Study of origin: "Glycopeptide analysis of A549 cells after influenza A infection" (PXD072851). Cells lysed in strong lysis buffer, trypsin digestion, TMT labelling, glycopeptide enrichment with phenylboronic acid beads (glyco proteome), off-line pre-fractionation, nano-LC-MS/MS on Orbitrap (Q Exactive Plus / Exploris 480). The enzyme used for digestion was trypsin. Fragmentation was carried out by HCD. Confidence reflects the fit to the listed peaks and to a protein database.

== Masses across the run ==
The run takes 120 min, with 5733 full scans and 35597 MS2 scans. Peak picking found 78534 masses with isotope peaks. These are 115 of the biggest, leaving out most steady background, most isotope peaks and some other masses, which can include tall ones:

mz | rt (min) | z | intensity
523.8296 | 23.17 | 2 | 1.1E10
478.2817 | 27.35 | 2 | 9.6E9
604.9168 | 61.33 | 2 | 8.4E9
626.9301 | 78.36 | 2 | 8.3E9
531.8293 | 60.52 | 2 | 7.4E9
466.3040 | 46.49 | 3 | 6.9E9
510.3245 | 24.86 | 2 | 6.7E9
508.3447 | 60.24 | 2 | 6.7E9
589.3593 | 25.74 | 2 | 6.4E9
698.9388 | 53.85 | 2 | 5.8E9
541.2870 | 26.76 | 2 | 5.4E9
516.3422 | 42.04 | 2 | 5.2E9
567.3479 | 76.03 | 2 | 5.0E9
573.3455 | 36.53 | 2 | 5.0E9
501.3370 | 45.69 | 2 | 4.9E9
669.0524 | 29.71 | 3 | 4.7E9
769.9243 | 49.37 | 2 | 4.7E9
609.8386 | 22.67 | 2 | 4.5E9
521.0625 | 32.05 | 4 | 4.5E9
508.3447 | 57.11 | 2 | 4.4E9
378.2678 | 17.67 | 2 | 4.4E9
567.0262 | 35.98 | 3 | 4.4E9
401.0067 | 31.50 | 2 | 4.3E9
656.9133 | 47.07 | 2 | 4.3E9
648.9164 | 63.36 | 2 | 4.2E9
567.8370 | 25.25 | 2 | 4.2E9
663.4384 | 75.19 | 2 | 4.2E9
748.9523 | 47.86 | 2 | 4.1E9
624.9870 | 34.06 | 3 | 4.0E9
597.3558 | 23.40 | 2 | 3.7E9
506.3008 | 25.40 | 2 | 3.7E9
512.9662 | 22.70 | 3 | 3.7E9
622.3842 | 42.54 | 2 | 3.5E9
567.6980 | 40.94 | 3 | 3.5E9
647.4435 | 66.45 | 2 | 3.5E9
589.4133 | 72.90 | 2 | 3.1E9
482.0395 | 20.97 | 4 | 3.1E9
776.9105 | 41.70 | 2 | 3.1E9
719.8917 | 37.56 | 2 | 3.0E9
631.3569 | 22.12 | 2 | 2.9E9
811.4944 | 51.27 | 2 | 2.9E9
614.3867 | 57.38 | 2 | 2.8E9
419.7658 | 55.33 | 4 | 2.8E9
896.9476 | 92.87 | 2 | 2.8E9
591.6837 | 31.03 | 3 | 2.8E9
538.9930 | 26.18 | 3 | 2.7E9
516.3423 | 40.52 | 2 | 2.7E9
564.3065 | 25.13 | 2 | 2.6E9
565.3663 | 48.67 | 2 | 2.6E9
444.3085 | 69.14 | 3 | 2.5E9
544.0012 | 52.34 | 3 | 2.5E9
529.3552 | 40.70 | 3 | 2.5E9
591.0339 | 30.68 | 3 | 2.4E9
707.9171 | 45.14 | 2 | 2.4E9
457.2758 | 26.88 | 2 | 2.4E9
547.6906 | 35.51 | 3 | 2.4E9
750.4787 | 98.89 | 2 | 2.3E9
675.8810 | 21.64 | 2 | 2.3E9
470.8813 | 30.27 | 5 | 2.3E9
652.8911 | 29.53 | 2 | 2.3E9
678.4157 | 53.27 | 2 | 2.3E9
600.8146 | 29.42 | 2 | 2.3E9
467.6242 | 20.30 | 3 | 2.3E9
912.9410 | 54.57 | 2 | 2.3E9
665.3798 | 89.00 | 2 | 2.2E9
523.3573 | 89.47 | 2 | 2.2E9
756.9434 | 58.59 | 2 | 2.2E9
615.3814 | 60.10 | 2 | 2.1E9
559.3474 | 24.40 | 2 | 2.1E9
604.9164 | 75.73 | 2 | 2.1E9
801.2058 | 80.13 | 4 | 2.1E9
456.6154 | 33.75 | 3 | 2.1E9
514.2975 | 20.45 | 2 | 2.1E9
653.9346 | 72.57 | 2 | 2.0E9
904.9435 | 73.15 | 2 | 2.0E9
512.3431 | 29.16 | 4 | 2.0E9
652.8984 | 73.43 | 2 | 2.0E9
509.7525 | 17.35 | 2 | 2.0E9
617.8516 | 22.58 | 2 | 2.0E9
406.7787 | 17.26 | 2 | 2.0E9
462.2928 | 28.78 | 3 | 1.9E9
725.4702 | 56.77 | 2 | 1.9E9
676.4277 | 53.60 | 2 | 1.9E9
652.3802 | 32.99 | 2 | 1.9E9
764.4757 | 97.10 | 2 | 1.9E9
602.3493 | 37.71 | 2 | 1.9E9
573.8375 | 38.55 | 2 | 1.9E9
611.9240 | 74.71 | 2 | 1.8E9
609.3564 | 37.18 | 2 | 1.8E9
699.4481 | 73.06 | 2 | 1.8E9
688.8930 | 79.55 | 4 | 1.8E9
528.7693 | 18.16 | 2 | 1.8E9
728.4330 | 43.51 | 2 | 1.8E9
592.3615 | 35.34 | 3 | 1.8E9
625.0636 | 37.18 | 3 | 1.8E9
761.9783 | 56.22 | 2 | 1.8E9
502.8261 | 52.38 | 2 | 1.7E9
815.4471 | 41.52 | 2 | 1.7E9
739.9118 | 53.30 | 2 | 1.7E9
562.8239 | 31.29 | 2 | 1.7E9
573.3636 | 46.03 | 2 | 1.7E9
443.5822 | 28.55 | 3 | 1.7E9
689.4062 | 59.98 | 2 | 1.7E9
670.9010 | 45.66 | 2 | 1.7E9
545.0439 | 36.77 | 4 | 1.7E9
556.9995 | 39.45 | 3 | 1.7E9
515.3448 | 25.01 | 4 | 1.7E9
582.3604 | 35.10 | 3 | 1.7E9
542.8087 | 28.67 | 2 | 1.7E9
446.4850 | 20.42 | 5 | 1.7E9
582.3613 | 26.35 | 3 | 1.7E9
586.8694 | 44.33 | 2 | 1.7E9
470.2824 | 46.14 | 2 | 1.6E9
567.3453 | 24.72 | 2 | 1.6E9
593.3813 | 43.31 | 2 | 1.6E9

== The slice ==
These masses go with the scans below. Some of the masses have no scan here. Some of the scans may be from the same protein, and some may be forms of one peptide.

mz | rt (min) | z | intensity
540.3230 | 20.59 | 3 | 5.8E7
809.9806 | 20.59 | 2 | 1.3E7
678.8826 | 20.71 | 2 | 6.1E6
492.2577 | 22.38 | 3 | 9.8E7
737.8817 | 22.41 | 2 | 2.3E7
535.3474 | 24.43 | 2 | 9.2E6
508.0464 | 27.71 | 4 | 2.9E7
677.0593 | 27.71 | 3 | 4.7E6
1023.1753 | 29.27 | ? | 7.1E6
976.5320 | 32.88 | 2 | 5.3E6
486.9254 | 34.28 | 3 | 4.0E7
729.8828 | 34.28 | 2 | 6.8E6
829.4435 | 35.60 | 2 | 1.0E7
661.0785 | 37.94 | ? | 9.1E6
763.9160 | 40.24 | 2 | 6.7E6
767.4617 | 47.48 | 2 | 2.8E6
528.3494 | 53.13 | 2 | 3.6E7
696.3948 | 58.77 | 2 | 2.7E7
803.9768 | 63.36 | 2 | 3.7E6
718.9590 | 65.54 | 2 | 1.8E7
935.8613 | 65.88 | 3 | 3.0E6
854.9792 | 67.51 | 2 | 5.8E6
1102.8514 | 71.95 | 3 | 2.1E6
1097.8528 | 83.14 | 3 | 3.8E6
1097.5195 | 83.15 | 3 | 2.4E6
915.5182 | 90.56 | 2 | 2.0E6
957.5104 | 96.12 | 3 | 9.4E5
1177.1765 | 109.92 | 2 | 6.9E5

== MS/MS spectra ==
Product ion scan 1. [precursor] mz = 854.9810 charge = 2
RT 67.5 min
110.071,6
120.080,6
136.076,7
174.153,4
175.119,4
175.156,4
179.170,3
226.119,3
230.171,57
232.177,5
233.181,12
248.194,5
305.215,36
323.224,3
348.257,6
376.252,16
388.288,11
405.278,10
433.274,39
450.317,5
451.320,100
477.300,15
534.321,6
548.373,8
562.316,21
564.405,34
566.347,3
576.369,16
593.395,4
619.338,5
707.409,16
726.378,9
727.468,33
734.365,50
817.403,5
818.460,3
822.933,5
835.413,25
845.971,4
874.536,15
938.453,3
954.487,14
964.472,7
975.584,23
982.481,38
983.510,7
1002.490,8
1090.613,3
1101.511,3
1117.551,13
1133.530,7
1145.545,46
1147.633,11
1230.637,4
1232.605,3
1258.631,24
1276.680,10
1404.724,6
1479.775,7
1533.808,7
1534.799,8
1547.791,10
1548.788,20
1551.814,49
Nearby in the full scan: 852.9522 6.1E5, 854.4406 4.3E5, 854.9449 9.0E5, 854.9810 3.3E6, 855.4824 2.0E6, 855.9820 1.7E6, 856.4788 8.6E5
Possible sequences:
1) [+304.2071]-QEGDTFYIK[+304.2071] - strong, 90%
Assignments:
451.320	y1
734.365	b4
1145.545	b7
433.274	b1
982.481	b6
305.215	tag ion
564.405	y2
727.468	y3
835.413	b5
1258.631	b8
975.584	y5
562.316	b2
874.536	y4
954.487	a6
1117.551	a7
1147.633	y7
1276.680	y8
405.278	a1
964.472	b6-H2O
136.076	immonium Y
534.321	a2
120.080	immonium F
619.338	b3
817.403	b5-H2O
1230.637	a8
845.971	p-H2O²⁺
1090.613	y6

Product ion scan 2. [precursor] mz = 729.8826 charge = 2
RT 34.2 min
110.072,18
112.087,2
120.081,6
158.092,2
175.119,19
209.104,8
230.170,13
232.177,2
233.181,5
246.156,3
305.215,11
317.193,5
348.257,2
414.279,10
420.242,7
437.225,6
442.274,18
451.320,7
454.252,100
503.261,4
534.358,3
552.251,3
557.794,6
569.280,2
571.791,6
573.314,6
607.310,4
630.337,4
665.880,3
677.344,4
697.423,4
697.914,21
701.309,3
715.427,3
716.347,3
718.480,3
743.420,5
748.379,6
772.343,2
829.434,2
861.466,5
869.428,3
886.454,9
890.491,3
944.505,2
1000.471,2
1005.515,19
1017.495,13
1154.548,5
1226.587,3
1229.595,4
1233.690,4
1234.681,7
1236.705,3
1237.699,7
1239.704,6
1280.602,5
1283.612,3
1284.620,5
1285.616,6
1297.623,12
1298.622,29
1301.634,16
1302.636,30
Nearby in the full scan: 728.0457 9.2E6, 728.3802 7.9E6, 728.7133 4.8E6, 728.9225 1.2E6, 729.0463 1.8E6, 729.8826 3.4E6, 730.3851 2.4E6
Possible sequences:
1) [+304.2071]-HMGLFDHAAR - very strong, 99%
Assignments:
454.252	y4
175.119	y1
1005.515	b6
110.072	immonium H
442.274	b1
1017.495	y9
305.215	tag ion
414.279	a1
886.454	y8
209.104	int HA
573.314	b2
571.791	b7²⁺
120.081	immonium F
437.225	y4-NH3
317.193	y3
743.420	b4
503.261	b6²⁺
607.310	b8²⁺
630.337	b3
716.347	y6
246.156	y2
890.491	b5
552.251	y5-NH3
715.427	a4
869.428	y8-NH3
1000.471	y9-NH3
569.280	y5
112.087	immonium R-NH3
158.092	y1-NH3
829.434	y7

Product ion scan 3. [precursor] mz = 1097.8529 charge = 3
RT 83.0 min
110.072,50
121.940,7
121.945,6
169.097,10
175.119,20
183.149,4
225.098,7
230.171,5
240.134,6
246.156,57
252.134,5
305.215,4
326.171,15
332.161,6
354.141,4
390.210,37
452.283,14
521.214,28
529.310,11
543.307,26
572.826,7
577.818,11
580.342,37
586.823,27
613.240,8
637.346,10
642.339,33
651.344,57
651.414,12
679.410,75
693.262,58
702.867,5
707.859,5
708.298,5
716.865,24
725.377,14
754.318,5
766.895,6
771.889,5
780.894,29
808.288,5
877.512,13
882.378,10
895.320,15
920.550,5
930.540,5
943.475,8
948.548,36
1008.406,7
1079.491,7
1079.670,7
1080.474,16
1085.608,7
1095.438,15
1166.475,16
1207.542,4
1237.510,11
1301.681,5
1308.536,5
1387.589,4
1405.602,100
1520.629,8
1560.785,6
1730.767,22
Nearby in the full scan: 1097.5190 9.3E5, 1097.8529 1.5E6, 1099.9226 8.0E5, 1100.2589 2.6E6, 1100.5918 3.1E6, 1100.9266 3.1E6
Possible sequences:
1) [+304.2071]-FQVPTAHSEMQPLDPAAASISDGDC[+57.0215]DAR with an M+1 precursor - very strong, 99%
Assignments:
1405.602	y14
679.410	b3
693.262	y6
246.156	y2
651.344	b9²⁺
110.072	immonium H
580.342	b2
948.548	b6
642.339	b9-H2O²⁺
780.894	b11²⁺
521.214	y4
586.823	b8²⁺
543.307	b7²⁺
716.865	b10²⁺
1730.767	y17
175.119	y1
1166.475	y11
895.320	y8
326.171	int PLD
1095.438	y10
452.283	b1
877.512	b5
651.414	a3
1237.510	y12
577.818	b8-H2O²⁺
169.097	int PA
943.475	b14²⁺
1520.629	y15
1085.608	b7
225.098	int HS
1008.406	y9
240.134	int PAA
1560.785	b11
808.288	y7
920.550	a6
771.889	b11-H2O²⁺
930.540	b6-H2O
707.859	b10-H2O²⁺
1301.681	b9
1387.589	y14-H2O
354.141	int HSE
305.215	tag ion

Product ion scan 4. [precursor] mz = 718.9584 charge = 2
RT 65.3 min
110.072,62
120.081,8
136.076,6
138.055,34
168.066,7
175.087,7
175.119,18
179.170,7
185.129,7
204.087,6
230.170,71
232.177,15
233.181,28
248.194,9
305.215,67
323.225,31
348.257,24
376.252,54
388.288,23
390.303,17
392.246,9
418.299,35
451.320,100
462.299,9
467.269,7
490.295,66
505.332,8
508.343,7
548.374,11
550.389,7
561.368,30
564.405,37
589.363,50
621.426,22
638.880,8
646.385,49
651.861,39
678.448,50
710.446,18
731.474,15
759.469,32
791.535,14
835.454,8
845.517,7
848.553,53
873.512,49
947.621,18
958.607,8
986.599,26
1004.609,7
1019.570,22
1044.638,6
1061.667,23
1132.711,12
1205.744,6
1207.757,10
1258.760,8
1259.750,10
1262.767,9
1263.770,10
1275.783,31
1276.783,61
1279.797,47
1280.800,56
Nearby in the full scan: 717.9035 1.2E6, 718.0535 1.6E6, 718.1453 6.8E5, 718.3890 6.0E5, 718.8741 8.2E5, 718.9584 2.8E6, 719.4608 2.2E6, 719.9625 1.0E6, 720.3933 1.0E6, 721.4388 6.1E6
Possible sequences:
1) [+304.2071]-ANVGLNLK[+304.2071] - very strong, 99%
Assignments:
451.320	y1
305.215	tag ion
490.295	b2
376.252	b1
848.553	y5
678.448	y3
589.363	b3
873.512	b6
646.385	b4
564.405	y2
759.469	b5
561.368	a3
986.599	b7
348.257	a1
1061.667	y7
947.621	y6
710.446	p-NH3²⁺
731.474	a5
791.535	y4
462.299	a2
958.607	a7
845.517	a6
1044.638	y7-NH3

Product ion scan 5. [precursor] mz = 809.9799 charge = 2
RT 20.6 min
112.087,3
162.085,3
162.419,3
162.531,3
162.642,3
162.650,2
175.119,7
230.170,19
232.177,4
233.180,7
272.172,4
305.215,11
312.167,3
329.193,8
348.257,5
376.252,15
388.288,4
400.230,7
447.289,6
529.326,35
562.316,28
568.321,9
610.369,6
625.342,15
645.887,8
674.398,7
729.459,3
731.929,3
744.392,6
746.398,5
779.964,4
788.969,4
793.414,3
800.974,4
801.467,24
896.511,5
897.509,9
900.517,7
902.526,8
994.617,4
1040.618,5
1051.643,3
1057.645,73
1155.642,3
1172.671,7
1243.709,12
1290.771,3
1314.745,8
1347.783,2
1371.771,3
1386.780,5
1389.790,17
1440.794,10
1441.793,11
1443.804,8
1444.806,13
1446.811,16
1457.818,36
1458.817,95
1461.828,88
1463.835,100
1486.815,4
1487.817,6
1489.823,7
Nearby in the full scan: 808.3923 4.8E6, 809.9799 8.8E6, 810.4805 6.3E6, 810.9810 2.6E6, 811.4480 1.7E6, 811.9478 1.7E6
Possible sequences:
1) [+304.2071]-AADK[+304.2071]GPAAGPR - very strong, 99%
Assignments:
1057.645	y8
529.326	y8²⁺
562.316	b3
801.467	p-NH3²⁺
376.252	b1
625.342	y7
1243.709	y10
305.215	tag ion
568.321	y6
645.887	b8²⁺
329.193	y3
674.398	b9²⁺
1172.671	y9
400.230	y4
175.119	y1
447.289	b2
610.369	b7²⁺
1040.618	y8-NH3
348.257	a1
800.974	p-H2O²⁺
272.172	y2
994.617	b4
1051.643	b5
112.087	immonium R-NH3
312.167	y3-NH3
1290.771	b8
1155.642	y9-NH3
1347.783	b9

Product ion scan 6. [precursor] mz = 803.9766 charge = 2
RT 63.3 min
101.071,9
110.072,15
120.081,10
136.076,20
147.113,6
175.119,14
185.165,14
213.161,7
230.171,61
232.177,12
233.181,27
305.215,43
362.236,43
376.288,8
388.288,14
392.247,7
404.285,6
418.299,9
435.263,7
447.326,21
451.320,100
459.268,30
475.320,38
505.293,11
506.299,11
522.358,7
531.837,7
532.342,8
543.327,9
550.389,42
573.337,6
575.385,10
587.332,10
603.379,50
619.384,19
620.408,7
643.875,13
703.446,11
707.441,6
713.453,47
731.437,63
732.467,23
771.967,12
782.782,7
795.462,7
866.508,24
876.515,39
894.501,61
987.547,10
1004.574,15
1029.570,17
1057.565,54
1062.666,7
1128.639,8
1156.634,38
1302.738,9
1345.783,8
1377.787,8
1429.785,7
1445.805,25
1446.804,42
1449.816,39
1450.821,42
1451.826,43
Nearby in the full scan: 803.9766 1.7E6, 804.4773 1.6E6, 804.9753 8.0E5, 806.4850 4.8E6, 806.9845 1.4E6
Possible sequences:
1) [+304.2071]-GLQQYYVK[+304.2071] - very strong, 99%
Assignments:
451.320	y1
731.437	b4
894.501	b5
1057.565	b6
603.379	b3
713.453	y3
305.215	tag ion
362.236	b1
550.389	y2
876.515	y4
1156.634	b7
475.320	b2
866.508	a5
447.326	a2
136.076	immonium Y
1029.570	a6
1004.574	y5
703.446	a4
987.547	y5-NH3
575.385	a3
101.071	immonium Q
1128.639	a7
795.462	p-NH3²⁺

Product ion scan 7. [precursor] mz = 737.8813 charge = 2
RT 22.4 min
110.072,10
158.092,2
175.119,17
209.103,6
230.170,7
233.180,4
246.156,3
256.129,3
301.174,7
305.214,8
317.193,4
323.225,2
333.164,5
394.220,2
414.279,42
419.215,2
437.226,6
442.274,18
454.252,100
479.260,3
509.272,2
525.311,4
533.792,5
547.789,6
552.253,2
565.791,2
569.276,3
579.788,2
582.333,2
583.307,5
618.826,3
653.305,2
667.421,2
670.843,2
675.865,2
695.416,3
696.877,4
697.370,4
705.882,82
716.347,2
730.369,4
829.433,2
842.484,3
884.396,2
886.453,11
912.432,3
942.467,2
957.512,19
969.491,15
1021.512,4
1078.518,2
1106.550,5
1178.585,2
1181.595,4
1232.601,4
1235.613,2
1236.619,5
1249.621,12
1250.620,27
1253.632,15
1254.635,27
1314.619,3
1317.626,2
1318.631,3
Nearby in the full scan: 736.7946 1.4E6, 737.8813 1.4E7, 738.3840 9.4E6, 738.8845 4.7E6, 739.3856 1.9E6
Against scan 2, this peptide measures about 16.00 Da heavier. The peaks in common include scan 2's y1, y2, y3, y4, y5, y6, y7 and y8. Moved by the same mass, divided by the ion's charge: scan 2's b6 to 1021.512, b7²⁺ to 579.788.
Possible sequences:
1) [+304.2071]-HM[+15.9949]GLFDHAAR - very strong, 99%
Assignments:
454.252	y4
705.882	p-CH4SO²⁺
414.279	a1
957.512	b6-CH4SO
442.274	b1
175.119	y1
969.491	y9-CH4SO
886.453	y8
110.072	immonium H
305.214	tag ion
437.226	y4-NH3
209.103	int HA
525.311	b2-CH4SO
1021.512	b6
317.193	y3
695.416	b4-CH4SO
569.276	y5
246.156	y2
842.484	b5-CH4SO
716.347	y6
579.788	b7²⁺
582.333	b3-CH4SO
552.253	y5-NH3
829.433	y7
158.092	y1-NH3

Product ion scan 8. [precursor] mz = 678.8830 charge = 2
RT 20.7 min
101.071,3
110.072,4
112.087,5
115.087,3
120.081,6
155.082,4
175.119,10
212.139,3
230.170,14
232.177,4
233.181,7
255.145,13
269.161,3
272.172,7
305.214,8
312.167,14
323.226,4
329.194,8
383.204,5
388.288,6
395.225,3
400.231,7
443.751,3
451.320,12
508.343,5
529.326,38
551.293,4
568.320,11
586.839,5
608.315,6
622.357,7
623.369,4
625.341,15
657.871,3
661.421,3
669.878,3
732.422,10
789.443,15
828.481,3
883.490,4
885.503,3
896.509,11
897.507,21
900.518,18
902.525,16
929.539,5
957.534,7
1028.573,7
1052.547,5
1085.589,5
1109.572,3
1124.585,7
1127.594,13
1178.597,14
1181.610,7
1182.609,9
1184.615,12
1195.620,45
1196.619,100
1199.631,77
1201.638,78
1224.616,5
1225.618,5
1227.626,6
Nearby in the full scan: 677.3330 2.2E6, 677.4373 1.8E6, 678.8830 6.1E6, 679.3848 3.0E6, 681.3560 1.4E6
Relative to scan 5, the neutral mass is about 262.19 Da lighter. Recurring here: that scan's y1, y2, y3, y4, y6, y7 and y8²⁺. Moved by the same mass: that scan's b4 to 732.422, b5 to 789.443, b8 to 1028.573, b9 to 1085.589.
Possible sequences:
1) [+42.0106]-AADK[+304.2071]GPAAGPR - very strong, 99%
Assignments:
529.326	y8²⁺
789.443	b5
625.341	y7
312.167	y3-NH3
255.145	y2-NH3
568.320	y6
175.119	y1
732.422	b4
305.214	tag ion
329.194	y3
957.534	b7
400.231	y4
1028.573	b8
622.357	y10²⁺
272.172	y2
608.315	y7-NH3
1085.589	b9
383.204	y4-NH3
586.839	y9²⁺
929.539	a7
112.087	immonium R-NH3
551.293	y6-NH3
443.751	b6²⁺
395.225	b5²⁺
669.878	p-H2O²⁺

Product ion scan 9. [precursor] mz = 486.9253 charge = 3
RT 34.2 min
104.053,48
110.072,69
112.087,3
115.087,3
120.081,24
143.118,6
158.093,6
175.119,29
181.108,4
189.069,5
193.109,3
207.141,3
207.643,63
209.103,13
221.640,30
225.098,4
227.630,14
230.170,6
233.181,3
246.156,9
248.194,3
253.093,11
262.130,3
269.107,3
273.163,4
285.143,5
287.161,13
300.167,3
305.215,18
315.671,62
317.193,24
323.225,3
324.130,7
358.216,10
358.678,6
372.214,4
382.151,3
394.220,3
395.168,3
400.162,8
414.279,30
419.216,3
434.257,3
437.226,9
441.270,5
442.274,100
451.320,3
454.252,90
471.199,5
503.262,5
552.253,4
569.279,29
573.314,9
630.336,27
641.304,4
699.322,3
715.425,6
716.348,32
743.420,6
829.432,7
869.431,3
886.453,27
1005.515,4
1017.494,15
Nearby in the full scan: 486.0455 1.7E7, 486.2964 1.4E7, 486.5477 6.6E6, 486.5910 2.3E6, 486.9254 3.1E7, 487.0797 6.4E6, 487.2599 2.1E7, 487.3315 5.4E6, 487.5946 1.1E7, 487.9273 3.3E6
The same neutral mass as scan 2, at another charge and at about the same time. Recurring here: that scan's y2, y3, y4, y5, y6, y7, y8 and y9.
Possible sequences:
1) [+304.2071]-HMGLFDHAAR - very strong, 99%
Assignments:
442.274	b1
454.252	y4
110.072	immonium H
315.671	b3²⁺
104.053	immonium M
716.348	y6
414.279	a1
221.640	b1²⁺
569.279	y5
175.119	y1
886.453	y8
630.336	b3
317.193	y3
120.081	immonium F
305.215	tag ion
1017.494	y9
227.630	y4²⁺
209.103	int HA
287.161	b2²⁺
253.093	int DH
573.314	b2
246.156	y2
437.226	y4-NH3
400.162	int FDH
829.432	y7
324.130	int DHA
743.420	b4
158.093	y1-NH3
715.425	a4
358.678	y6²⁺
189.069	int MG
285.143	y5²⁺
503.262	b6²⁺
471.199	int FDHA
552.253	y5-NH3
372.214	b4²⁺
225.098	int DH-CO
1005.515	b6
181.108	int HA-CO
300.167	y3-NH3
112.087	immonium R-NH3
699.322	y6-NH3
395.168	int DHAA
869.431	y8-NH3

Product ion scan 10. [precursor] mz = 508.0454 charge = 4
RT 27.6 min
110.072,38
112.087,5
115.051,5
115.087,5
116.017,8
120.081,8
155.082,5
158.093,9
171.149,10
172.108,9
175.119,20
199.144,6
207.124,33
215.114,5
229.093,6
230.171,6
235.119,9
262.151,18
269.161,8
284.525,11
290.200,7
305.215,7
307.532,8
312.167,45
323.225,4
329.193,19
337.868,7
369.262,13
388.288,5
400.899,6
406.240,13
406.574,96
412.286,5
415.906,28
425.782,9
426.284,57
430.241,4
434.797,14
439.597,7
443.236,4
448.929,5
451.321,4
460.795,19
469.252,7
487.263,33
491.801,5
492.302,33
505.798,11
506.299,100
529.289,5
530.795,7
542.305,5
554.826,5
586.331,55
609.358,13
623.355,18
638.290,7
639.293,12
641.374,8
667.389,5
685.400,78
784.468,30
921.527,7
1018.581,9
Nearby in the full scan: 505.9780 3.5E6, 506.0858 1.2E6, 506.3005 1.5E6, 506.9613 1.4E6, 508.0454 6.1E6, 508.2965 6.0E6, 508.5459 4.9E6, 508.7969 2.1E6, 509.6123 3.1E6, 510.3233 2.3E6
Possible sequences:
1) [+304.2071]-K[+304.2071]NC[+57.0215]PHVVVGTPGR - very strong, 99%
Assignments:
506.299	b3²⁺
685.400	y7
426.284	b2²⁺
586.331	y6
312.167	y3-NH3
110.072	immonium H
207.124	int PH-CO
487.263	y5
784.468	y8
415.906	b5³⁺
175.119	y1
329.193	y3
623.355	b5²⁺
369.262	b1²⁺
171.149	int VV-CO
1018.581	y10
158.093	y1-NH3
235.119	int PH
305.215	tag ion
469.252	y5-H2O
921.527	y9
199.144	int VV
667.389	y7-H2O
155.082	int PG
112.087	immonium R-NH3
215.114	y2-NH3
448.929	b6³⁺
554.826	b4²⁺
430.241	y4

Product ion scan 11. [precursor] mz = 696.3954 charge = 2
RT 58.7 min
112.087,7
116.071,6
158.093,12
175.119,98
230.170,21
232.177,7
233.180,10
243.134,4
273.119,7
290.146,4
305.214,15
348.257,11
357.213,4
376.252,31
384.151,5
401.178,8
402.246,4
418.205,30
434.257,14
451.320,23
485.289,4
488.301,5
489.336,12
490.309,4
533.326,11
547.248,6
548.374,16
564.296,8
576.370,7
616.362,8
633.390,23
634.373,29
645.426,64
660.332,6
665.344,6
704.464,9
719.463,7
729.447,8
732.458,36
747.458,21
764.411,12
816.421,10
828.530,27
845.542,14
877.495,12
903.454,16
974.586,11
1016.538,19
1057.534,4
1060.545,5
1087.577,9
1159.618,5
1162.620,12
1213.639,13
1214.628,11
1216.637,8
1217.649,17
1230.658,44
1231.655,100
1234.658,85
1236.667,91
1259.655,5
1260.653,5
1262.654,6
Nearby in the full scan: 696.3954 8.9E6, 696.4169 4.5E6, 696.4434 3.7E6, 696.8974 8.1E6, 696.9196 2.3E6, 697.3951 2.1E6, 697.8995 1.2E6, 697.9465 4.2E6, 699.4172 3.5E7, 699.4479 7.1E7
Possible sequences:
1) [+304.2071]-ALSGVLEQDR - very strong, 99%
Assignments:
175.119	y1
732.458	b5
376.252	b1
418.205	y3
633.390	b4
1016.538	y9
548.374	a3
903.454	y8
305.214	tag ion
845.542	b6
489.336	b2
158.093	y1-NH3
974.586	b7
348.257	a1
816.421	y7
704.464	a5
401.178	y3-NH3
112.087	immonium R-NH3
576.370	b3
273.119	y2-NH3
660.332	y5
547.248	y4
290.146	y2
357.213	int LSGV
Probable co-eluting peptide: [+304.2071]-SGDTVLIGAVR (2+, m/z 696.41): y4 402.246, b3 564.296, b4 665.344, b5 764.411, y8 828.530, b6 877.495

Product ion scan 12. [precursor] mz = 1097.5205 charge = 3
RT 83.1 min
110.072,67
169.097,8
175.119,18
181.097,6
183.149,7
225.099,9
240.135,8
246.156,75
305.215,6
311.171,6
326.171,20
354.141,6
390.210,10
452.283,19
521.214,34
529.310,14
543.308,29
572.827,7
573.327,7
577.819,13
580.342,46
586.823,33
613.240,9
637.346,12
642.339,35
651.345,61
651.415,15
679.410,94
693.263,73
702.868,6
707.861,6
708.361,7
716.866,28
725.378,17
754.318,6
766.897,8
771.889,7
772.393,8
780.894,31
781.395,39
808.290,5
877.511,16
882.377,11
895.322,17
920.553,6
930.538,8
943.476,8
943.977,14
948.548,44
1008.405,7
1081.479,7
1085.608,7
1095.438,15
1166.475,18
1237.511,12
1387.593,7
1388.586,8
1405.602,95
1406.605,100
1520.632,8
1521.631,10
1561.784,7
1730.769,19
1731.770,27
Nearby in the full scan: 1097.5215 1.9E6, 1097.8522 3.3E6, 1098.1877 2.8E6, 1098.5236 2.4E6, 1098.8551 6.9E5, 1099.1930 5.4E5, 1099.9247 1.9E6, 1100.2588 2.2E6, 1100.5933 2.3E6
Possible sequences:
1) [+304.2071]-FQVPTAHSEMQPLDPAAASISDGDC[+57.0215]DAR - very strong, 99%
Assignments:
1406.605	y14 iso1
1405.602	y14
679.410	b3
246.156	y2
693.263	y6
110.072	immonium H
651.345	b9²⁺
580.342	b2
948.548	b6
781.395	b11²⁺ iso1
642.339	b9-H2O²⁺
521.214	y4
586.823	b8²⁺
780.894	b11²⁺
543.308	b7²⁺
716.866	b10²⁺
1731.770	y17 iso1
326.171	int PLD
452.283	b1
1730.769	y17
1166.475	y11
175.119	y1
895.322	y8
877.511	b5
651.415	a3
1095.438	y10
943.977	b14²⁺ iso1
577.819	b8-H2O²⁺
1237.511	y12
1521.631	y15 iso1
225.099	int HS
1520.632	y15
240.135	int PAA
943.476	b14²⁺
1388.586	y14-NH3
169.097	int PA
930.538	b6-H2O
772.393	b11-H2O²⁺ iso1
1008.405	y9
1085.608	b7
1387.593	y14-H2O
771.889	b11-H2O²⁺
708.361	b10-H2O²⁺ iso1
354.141	int HSE
920.553	a6
311.171	int PAAA
181.097	y3²⁺
305.215	tag ion
707.861	b10-H2O²⁺
808.290	y7

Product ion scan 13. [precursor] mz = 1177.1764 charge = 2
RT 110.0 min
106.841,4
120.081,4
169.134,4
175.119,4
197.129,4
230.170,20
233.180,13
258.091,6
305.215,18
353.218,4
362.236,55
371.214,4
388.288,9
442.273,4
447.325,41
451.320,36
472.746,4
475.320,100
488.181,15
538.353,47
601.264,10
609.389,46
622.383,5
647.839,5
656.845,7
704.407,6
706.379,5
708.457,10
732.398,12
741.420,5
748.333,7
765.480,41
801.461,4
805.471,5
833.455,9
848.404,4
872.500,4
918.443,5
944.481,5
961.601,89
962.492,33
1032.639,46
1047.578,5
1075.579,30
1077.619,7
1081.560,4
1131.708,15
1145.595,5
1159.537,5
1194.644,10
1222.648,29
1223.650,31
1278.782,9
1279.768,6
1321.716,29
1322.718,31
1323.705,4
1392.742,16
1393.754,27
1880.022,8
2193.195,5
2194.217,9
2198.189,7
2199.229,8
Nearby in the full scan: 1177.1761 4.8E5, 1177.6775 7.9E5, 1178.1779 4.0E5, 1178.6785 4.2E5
Possible sequences:
1) [+304.2071]-GLPC[+57.0215]TELFVAPVGVASK[+304.2071] - very strong, 99%
Assignments:
475.320	b2
961.601	y7
362.236	b1
538.353	y2
609.389	y3
1032.639	y8
447.325	a2
765.480	y5
451.320	y1
962.492	b6
1223.650	b8 iso1
1322.718	b9 iso1
1075.579	b7
1222.648	b8
1321.716	b9
305.215	tag ion
1392.742	b10
1131.708	y9
488.181	int PC[+57.0215]TE
732.398	b4
708.457	y4
601.264	int PC[+57.0215]TEL
1278.782	y10
833.455	b5
748.333	int PC[+57.0215]TELF
258.091	int PC[+57.0215]
704.407	a4
1047.578	a7
944.481	b6-H2O
353.218	int PVGV
169.134	int PV-CO
120.081	immonium F
197.129	int PV

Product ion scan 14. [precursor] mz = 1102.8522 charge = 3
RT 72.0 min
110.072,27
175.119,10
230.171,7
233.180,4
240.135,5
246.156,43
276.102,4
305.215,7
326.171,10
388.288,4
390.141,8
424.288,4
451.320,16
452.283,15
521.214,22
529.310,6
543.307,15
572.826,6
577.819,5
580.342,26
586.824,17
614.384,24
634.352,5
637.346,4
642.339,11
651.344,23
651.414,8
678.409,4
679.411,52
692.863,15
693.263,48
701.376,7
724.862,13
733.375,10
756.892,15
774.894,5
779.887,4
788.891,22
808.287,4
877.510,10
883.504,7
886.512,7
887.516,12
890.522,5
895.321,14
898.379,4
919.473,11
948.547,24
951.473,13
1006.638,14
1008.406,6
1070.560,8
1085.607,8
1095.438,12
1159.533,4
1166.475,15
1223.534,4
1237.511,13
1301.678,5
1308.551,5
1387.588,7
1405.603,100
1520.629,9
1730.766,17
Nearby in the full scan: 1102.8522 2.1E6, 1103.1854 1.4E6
Against scan 12, the neutral mass is about 16.00 Da heavier. The peaks in common include scan 12's y8, y9, y10, y11, y12, y14, y15 and y17. Moved by the same mass, divided by the ion's charge: scan 12's b10²⁺ to 724.862, b11²⁺ to 788.891, b14²⁺ to 951.473.
Possible sequences:
1) [+304.2071]-FQVPTAHSEM[+15.9949]QPLDPAAASISDGDC[+57.0215]DAR - very strong, 99%
Assignments:
1405.603	y14
679.411	b3
693.263	y6
246.156	y2
110.072	immonium H
580.342	b2
948.547	b6
651.344	b9²⁺
788.891	b11²⁺
521.214	y4
1730.766	y17
586.824	b8²⁺
1166.475	y11
452.283	b1
543.307	b7²⁺
895.321	y8
724.862	b10²⁺
1237.511	y12
951.473	b14²⁺
1095.438	y10
642.339	b9-H2O²⁺
877.510	b5
175.119	y1
326.171	int PLD
1520.629	y15
651.414	a3
1085.607	b7
1387.588	y14-H2O
305.215	tag ion
1008.406	y9
240.135	int PAA
1308.551	y13
577.819	b8-H2O²⁺
1301.678	b9
424.288	a1
808.287	y7
779.887	b11-H2O²⁺
276.102	int M[+15.9949]Q

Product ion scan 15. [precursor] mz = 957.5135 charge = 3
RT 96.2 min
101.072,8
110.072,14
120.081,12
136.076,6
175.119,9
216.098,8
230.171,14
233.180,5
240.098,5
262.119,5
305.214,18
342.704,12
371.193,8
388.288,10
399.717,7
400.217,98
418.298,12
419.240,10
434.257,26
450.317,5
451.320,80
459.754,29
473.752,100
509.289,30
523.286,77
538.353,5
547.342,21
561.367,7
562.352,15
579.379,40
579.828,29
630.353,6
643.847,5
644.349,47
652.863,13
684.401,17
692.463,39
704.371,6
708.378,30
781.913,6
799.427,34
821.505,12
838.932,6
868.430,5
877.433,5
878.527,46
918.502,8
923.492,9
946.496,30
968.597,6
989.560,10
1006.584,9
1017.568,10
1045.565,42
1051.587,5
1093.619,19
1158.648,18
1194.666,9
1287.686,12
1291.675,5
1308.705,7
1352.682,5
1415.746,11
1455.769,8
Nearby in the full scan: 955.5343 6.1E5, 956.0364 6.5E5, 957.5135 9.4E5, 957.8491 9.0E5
Possible sequences:
1) [+304.2071]-EIHDFVLEQFNTSQGELQK[+304.2071] - very strong, 99%
Assignments:
473.752	b5²⁺
400.217	b4²⁺
451.320	y1
523.286	b6²⁺
644.349	b8²⁺
878.527	y5
1045.565	b6
579.379	y2
692.463	y3
799.427	b4
946.496	b5
708.378	b9²⁺
579.828	b7²⁺
434.257	b1
547.342	b2
1093.619	y7
1158.648	b7
305.214	tag ion
684.401	b3
562.352	y2-NH3
110.072	immonium H
1287.686	b8
821.505	y4
120.081	immonium F
342.704	b3²⁺
1415.746	b9
1017.568	a6
989.560	y6-NH3
1006.584	y6
1194.666	y8
918.502	a5
371.193	int LEQ
101.072	immonium Q
216.098	int NT
1455.769	y10
1308.705	y9
561.367	y2-H2O
838.932	b11²⁺
781.913	b10²⁺
1291.675	y9-NH3
262.119	int FN

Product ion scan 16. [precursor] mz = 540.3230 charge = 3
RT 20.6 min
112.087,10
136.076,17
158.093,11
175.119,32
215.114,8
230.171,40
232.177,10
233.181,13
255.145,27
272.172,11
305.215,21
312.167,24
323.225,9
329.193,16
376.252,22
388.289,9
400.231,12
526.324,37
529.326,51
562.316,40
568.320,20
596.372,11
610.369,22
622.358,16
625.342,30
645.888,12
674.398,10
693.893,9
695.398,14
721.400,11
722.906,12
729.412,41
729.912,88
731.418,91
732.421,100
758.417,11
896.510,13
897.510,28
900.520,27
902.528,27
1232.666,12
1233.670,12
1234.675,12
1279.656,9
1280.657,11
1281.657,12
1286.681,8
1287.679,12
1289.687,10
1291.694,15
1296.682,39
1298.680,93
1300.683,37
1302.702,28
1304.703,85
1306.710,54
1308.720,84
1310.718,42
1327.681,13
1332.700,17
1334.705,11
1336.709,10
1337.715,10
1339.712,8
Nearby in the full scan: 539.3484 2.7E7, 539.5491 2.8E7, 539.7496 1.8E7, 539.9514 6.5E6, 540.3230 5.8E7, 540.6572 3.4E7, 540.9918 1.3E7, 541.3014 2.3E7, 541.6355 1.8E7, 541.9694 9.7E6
Same neutral mass as scan 5, in a different charge state and at about the same time. The peaks in common include scan 5's b9²⁺, y1, y2, y3, y4, y6, y7 and y8²⁺.
Possible sequences:
1) [+304.2071]-AADK[+304.2071]GPAAGPR - very strong, 99%
Assignments:
529.326	y8²⁺
562.316	b3
526.324	b5²⁺
175.119	y1
625.342	y7
255.145	y2-NH3
312.167	y3-NH3
376.252	b1
610.369	b7²⁺
305.215	tag ion
568.320	y6
622.358	y10²⁺
329.193	y3
400.231	y4
645.888	b8²⁺
158.093	y1-NH3
272.172	y2
674.398	b9²⁺
112.087	immonium R-NH3

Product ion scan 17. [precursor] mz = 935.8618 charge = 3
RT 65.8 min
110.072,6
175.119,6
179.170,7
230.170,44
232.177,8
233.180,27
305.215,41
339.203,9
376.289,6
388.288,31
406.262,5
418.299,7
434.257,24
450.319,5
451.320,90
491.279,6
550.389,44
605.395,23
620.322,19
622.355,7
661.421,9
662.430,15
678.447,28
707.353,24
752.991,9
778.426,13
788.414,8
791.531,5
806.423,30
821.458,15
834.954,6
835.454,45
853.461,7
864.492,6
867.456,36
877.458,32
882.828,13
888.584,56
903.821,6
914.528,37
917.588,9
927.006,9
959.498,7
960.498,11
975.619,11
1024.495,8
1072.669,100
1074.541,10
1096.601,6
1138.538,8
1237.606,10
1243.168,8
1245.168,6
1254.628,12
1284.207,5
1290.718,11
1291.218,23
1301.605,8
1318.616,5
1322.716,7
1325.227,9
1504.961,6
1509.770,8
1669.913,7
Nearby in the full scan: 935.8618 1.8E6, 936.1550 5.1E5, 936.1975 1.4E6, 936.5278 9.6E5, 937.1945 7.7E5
Possible sequences:
1) [+304.2071]-EGESVAM[+15.9949]NYK[+304.2071]PSPLQVK[+304.2071] - very strong, 99%
Assignments:
1072.669	y7
451.320	y1
888.584	y5
550.389	y2
305.215	tag ion
914.528	p-CH4SO³⁺
867.456	b10²⁺
877.458	b6
806.423	b5
678.447	y3
434.257	b1
707.353	b4
620.322	b3
778.426	a5
960.498	b7-CH4SO
975.619	y6
1074.541	b8-CH4SO
1237.606	b9-CH4SO
339.203	int PLQ
752.991	y8²⁺
661.421	y3-NH3
1138.538	b8
1301.605	b9
788.414	b5-H2O
1024.495	b7
622.355	int PSPLQV
959.498	b12²⁺
1669.913	b10-CH4SO
1504.961	y8
491.279	b2
791.531	y4
406.262	a1

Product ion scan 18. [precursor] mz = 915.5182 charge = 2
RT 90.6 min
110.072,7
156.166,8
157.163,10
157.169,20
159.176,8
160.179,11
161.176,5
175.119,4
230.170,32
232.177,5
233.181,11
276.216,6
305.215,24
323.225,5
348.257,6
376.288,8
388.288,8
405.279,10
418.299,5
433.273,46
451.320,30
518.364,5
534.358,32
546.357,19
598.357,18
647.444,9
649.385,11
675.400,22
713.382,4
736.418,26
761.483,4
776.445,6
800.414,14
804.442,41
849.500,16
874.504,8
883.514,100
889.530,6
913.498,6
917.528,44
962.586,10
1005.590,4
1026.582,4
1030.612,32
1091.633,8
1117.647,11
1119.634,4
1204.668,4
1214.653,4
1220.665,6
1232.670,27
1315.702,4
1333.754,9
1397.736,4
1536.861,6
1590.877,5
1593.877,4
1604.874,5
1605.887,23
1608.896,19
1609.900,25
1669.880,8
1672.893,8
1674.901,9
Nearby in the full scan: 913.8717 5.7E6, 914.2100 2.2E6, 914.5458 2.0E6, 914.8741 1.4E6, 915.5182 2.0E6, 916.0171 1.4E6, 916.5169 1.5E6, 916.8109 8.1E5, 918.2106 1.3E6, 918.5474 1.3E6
Possible sequences:
1) [+304.2071]-QLEELLSDM[+15.9949]K[+304.2071] - very strong, 99%
Assignments:
883.514	p-CH4SO²⁺
433.273	b1
917.528	b5
804.442	b4
534.358	y2-CH4SO
1030.612	b6
451.320	y1
1232.670	b8
736.418	y4-CH4SO
305.215	tag ion
675.400	b3
546.357	b2
598.357	y2
849.500	y5-CH4SO
800.414	y4
1117.647	b7
649.385	y3-CH4SO
962.586	y6-CH4SO
405.279	a1
1333.754	y9-CH4SO
1091.633	y7-CH4SO
776.445	a4
1220.665	y8-CH4SO
889.530	a5
913.498	y5
518.364	a2
713.382	y3
1214.653	b8-H2O
1026.582	y6
1315.702	b9-CH4SO
1204.668	a8

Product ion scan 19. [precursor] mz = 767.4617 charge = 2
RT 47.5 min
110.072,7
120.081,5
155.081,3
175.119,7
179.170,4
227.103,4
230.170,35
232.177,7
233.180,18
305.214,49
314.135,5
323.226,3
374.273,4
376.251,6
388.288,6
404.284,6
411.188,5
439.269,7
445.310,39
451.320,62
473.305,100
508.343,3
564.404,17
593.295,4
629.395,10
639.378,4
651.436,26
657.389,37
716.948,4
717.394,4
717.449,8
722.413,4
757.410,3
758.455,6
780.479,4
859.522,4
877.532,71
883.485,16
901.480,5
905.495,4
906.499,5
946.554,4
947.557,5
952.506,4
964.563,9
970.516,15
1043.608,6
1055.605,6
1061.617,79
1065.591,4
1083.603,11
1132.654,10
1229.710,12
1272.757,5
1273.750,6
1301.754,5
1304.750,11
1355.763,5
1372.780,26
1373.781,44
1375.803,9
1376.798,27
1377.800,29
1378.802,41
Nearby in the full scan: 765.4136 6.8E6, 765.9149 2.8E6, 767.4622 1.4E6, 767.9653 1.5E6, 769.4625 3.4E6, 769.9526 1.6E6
Possible sequences:
1) [+304.2071]-PAPSPESIK[+304.2071] - very strong, 99%
Assignments:
473.305	b2
1061.617	y7
877.532	y5
451.320	y1
305.214	tag ion
445.310	a2
657.389	b4
651.436	y3
564.404	y2
883.485	b6
970.516	b7
1083.603	b8
629.395	a4
1132.654	y8
964.563	y6
439.269	y5²⁺
1043.608	y7-H2O
758.455	p-H2O²⁺
1055.605	a8
411.188	int PSPE
314.135	int SPE
780.479	y4
374.273	a1
859.522	y5-H2O
1065.591	b8-H2O
227.103	int PE
952.506	b7-H2O
639.378	b4-H2O
946.554	y6-H2O

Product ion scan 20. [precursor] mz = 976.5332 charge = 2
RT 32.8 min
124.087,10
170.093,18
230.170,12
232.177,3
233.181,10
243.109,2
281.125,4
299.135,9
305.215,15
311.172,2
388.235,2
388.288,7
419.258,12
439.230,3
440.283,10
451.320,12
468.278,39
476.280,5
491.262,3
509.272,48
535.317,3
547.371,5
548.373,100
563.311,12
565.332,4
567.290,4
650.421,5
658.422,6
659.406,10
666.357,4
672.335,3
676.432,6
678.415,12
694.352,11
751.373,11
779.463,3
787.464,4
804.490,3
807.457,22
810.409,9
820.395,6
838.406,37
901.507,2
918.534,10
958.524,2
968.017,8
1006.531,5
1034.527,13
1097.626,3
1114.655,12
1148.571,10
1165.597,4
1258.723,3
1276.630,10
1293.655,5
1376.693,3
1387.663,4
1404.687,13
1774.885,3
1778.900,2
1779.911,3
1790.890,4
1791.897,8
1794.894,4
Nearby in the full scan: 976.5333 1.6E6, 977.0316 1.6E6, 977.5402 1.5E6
Possible sequences:
1) [+304.2071]-NGSMGSPVNQQPK[+304.2071] - very strong, 99%
Assignments:
548.373	y2
838.406	b6
305.215	tag ion
1404.687	b11
1034.527	b8
419.258	b1
1114.655	y7
451.320	y1
563.311	b3
751.373	b5
694.352	b4
1148.571	b9
659.406	y3-NH3
1276.630	b10
918.534	y5
810.409	a6
968.017	p-NH3²⁺
676.432	y3
820.395	b6-H2O
658.422	y3-H2O
476.280	b2
1006.531	a8
787.464	y4-NH3
666.357	a4
1387.663	b11-NH3
567.290	int PVNQQ
804.490	y4
1097.626	y7-NH3
439.230	int PVNQ
1376.693	a11
535.317	a3
311.172	int PVN
901.507	y5-NH3
243.109	int NQ

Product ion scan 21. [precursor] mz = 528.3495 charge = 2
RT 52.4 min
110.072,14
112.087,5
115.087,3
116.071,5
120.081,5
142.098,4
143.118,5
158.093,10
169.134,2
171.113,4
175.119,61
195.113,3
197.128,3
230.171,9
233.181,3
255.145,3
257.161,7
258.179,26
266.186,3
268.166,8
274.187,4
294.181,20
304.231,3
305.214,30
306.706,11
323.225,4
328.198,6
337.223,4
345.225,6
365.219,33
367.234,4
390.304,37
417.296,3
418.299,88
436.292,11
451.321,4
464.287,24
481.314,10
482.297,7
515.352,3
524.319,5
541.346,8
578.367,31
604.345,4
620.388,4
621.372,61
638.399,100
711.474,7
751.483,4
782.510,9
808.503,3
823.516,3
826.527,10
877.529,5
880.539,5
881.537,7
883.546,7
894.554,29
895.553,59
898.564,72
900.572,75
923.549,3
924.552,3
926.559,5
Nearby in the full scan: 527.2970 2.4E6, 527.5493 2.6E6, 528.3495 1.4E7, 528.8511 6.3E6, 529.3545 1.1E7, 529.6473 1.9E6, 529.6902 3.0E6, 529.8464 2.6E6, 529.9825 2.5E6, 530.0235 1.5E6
Possible sequences:
1) [+304.2071]-IPPVAVR - strong, 85%
2) [+304.2071]-LPPVAVR - very weak, 15%
Assignments for the leading candidate:
638.399	y6
418.299	b1
175.119	y1
621.372	y6-NH3
390.304	a1
365.219	int PPVA
305.214	tag ion
464.287	int PPVAV
294.181	int PPV
158.093	y1-NH3
782.510	b5
541.346	y5
268.166	int PVA
711.474	b4
257.161	y2-NH3
328.198	y3-NH3
345.225	y3
524.319	y5-NH3
143.118	int VA-CO
112.087	immonium R-NH3
367.234	int PVAV
171.113	int VA
274.187	y2
197.128	int PV
195.113	int PP
515.352	b2
169.134	int PV-CO

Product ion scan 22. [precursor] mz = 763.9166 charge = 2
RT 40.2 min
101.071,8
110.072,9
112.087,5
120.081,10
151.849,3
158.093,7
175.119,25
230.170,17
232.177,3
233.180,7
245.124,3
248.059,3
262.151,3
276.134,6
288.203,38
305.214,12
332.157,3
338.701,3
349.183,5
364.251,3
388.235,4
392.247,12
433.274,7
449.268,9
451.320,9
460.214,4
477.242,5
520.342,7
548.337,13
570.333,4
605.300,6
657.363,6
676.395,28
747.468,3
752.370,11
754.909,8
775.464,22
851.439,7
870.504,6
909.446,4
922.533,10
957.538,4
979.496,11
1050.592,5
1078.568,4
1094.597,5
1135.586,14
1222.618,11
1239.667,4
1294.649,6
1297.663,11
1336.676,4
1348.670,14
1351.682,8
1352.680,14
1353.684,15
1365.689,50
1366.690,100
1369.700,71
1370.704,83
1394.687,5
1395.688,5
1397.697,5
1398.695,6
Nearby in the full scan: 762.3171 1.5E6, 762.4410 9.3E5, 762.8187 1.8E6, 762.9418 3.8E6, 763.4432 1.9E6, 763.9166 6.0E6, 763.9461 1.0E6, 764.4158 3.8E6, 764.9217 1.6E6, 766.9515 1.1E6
Possible sequences:
1) [+304.2071]-SGVQVFQQSSR - very strong, 99%
Assignments:
676.395	b4
175.119	y1
775.464	b5
1135.586	y10
548.337	b3
392.247	b1
305.214	tag ion
752.370	y6
979.496	y8
922.533	b6
120.081	immonium F
449.268	b2
754.909	p-H2O²⁺
101.071	immonium Q
851.439	y7
158.093	y1-NH3
520.342	a3
605.300	y5
1050.592	b7
477.242	y4
112.087	immonium R-NH3
349.183	y3
1078.568	y9
460.214	y4-NH3
364.251	a1
262.151	y2
245.124	y2-NH3
747.468	a5
332.157	y3-NH3

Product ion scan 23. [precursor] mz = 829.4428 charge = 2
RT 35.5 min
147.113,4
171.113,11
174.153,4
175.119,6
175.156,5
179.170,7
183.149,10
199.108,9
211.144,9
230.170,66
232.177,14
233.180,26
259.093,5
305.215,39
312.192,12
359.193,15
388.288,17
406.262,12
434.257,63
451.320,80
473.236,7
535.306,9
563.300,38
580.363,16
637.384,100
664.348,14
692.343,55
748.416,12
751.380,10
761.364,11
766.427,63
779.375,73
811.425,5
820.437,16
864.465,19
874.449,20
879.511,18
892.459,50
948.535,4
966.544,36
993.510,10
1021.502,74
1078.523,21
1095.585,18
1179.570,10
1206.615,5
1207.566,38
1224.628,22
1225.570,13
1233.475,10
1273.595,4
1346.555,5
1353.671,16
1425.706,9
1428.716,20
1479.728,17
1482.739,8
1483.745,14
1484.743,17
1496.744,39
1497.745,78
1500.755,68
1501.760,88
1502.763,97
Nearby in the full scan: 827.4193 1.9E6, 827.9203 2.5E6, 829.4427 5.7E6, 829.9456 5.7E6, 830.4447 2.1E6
Possible sequences:
1) [+304.2071]-EEESIEGEK[+304.2071] - very strong, 99%
Assignments:
637.384	y3
451.320	y1
1021.502	b6
779.375	b4
434.257	b1
766.427	y4
692.343	b3
892.459	b5
305.215	tag ion
563.300	b2
1207.566	b8
966.544	y6
1224.628	y8
1078.523	b7
874.449	b5-H2O
864.465	a5
1095.585	y7
879.511	y5
580.363	y2
820.437	p-H2O²⁺
664.348	a3
406.262	a1
748.416	y4-H2O
761.364	b4-H2O
1179.570	a8
751.380	a4
993.510	a6
535.306	a2
1206.615	y8-H2O
259.093	int EE
948.535	y6-H2O

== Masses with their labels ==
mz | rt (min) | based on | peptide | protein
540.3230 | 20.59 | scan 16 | [+304.2071]-AADK[+304.2071]GPAAGPR | DDX54
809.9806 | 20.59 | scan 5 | [+304.2071]-AADK[+304.2071]GPAAGPR | DDX54
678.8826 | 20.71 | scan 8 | [+42.0106]-AADK[+304.2071]GPAAGPR | DDX54
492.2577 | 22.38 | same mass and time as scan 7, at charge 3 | [+304.2071]-HM[+15.9949]GLFDHAAR | IDH3A
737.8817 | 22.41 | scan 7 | [+304.2071]-HM[+15.9949]GLFDHAAR | IDH3A
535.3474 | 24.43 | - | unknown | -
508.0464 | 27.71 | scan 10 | [+304.2071]-K[+304.2071]NC[+57.0215]PHVVVGTPGR | DDX39A
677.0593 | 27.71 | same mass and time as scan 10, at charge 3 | [+304.2071]-K[+304.2071]NC[+57.0215]PHVVVGTPGR | DDX39A
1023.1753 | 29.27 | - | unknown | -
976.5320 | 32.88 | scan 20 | [+304.2071]-NGSMGSPVNQQPK[+304.2071] | FAM219A
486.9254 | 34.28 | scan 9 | [+304.2071]-HMGLFDHAAR | IDH3A
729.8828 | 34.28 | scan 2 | [+304.2071]-HMGLFDHAAR | IDH3A
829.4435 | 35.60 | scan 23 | [+304.2071]-EEESIEGEK[+304.2071] | CHD4
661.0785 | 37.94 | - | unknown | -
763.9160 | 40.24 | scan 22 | [+304.2071]-SGVQVFQQSSR | XRN1
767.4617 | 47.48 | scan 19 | [+304.2071]-PAPSPESIK[+304.2071] | DDX54
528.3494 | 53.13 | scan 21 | [+304.2071]-IPPVAVR | CHD4 (or a close relative)
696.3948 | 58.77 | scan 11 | [+304.2071]-ALSGVLEQDR | HBS1L
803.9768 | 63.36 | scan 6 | [+304.2071]-GLQQYYVK[+304.2071] | DDX39A (or a close relative)
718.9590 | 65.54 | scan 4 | [+304.2071]-ANVGLNLK[+304.2071] | XRN1
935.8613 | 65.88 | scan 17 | [+304.2071]-EGESVAM[+15.9949]NYK[+304.2071]PSPLQVK[+304.2071] | FAM219A
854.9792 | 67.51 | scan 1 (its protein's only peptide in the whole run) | [+304.2071]-QEGDTFYIK[+304.2071] | CRABP2 (rests on one peptide)
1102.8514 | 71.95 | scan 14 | [+304.2071]-FQVPTAHSEM[+15.9949]QPLDPAAASISDGDC[+57.0215]DAR | FAM219A
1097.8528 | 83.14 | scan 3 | [+304.2071]-FQVPTAHSEMQPLDPAAASISDGDC[+57.0215]DAR with an M+1 precursor | FAM219A
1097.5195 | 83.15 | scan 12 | [+304.2071]-FQVPTAHSEMQPLDPAAASISDGDC[+57.0215]DAR | FAM219A
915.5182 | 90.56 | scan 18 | [+304.2071]-QLEELLSDM[+15.9949]K[+304.2071] | CHD4 (or a close relative)
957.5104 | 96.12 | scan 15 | [+304.2071]-EIHDFVLEQFNTSQGELQK[+304.2071] | PI4KA
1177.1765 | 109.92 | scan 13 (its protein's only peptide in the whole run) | [+304.2071]-GLPC[+57.0215]TELFVAPVGVASK[+304.2071] | LAD1 (rests on one peptide)

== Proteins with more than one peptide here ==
- Scans 3, 12, 14, 17 and 20: 3 peptides of Protein FAM219A (FAM219A, Q8IW50). These scans cover residues 8-52 and 67-79 of its 185 residues.
- Scans 4 and 22: 2 peptides of 5'-3' exoribonuclease 1 (XRN1, Q8IZH2). These scans cover residues 674-684 and 951-958 of its 1706 residues.
- Scans 5, 8, 16 and 19: 2 peptides of ATP-dependent RNA helicase DDX54 (DDX54, Q8TDD1). These scans cover residues 2-12 and 524-532 of its 881 residues.
- Scans 6 and 10: 2 peptides of ATP-dependent RNA helicase DDX39A (DDX39A, O00148). These scans cover residues 162-174 and 260-267 of its 427 residues. 1 of the peptides could also come from a close relative.
- Scans 18, 21 and 23: 3 peptides of Chromodomain-helicase-DNA-binding protein 4 (CHD4, Q14839). These scans cover residues 1573-1581, 1856-1865 and 1878-1884 of its 1912 residues. 2 of the peptides could also come from a close relative.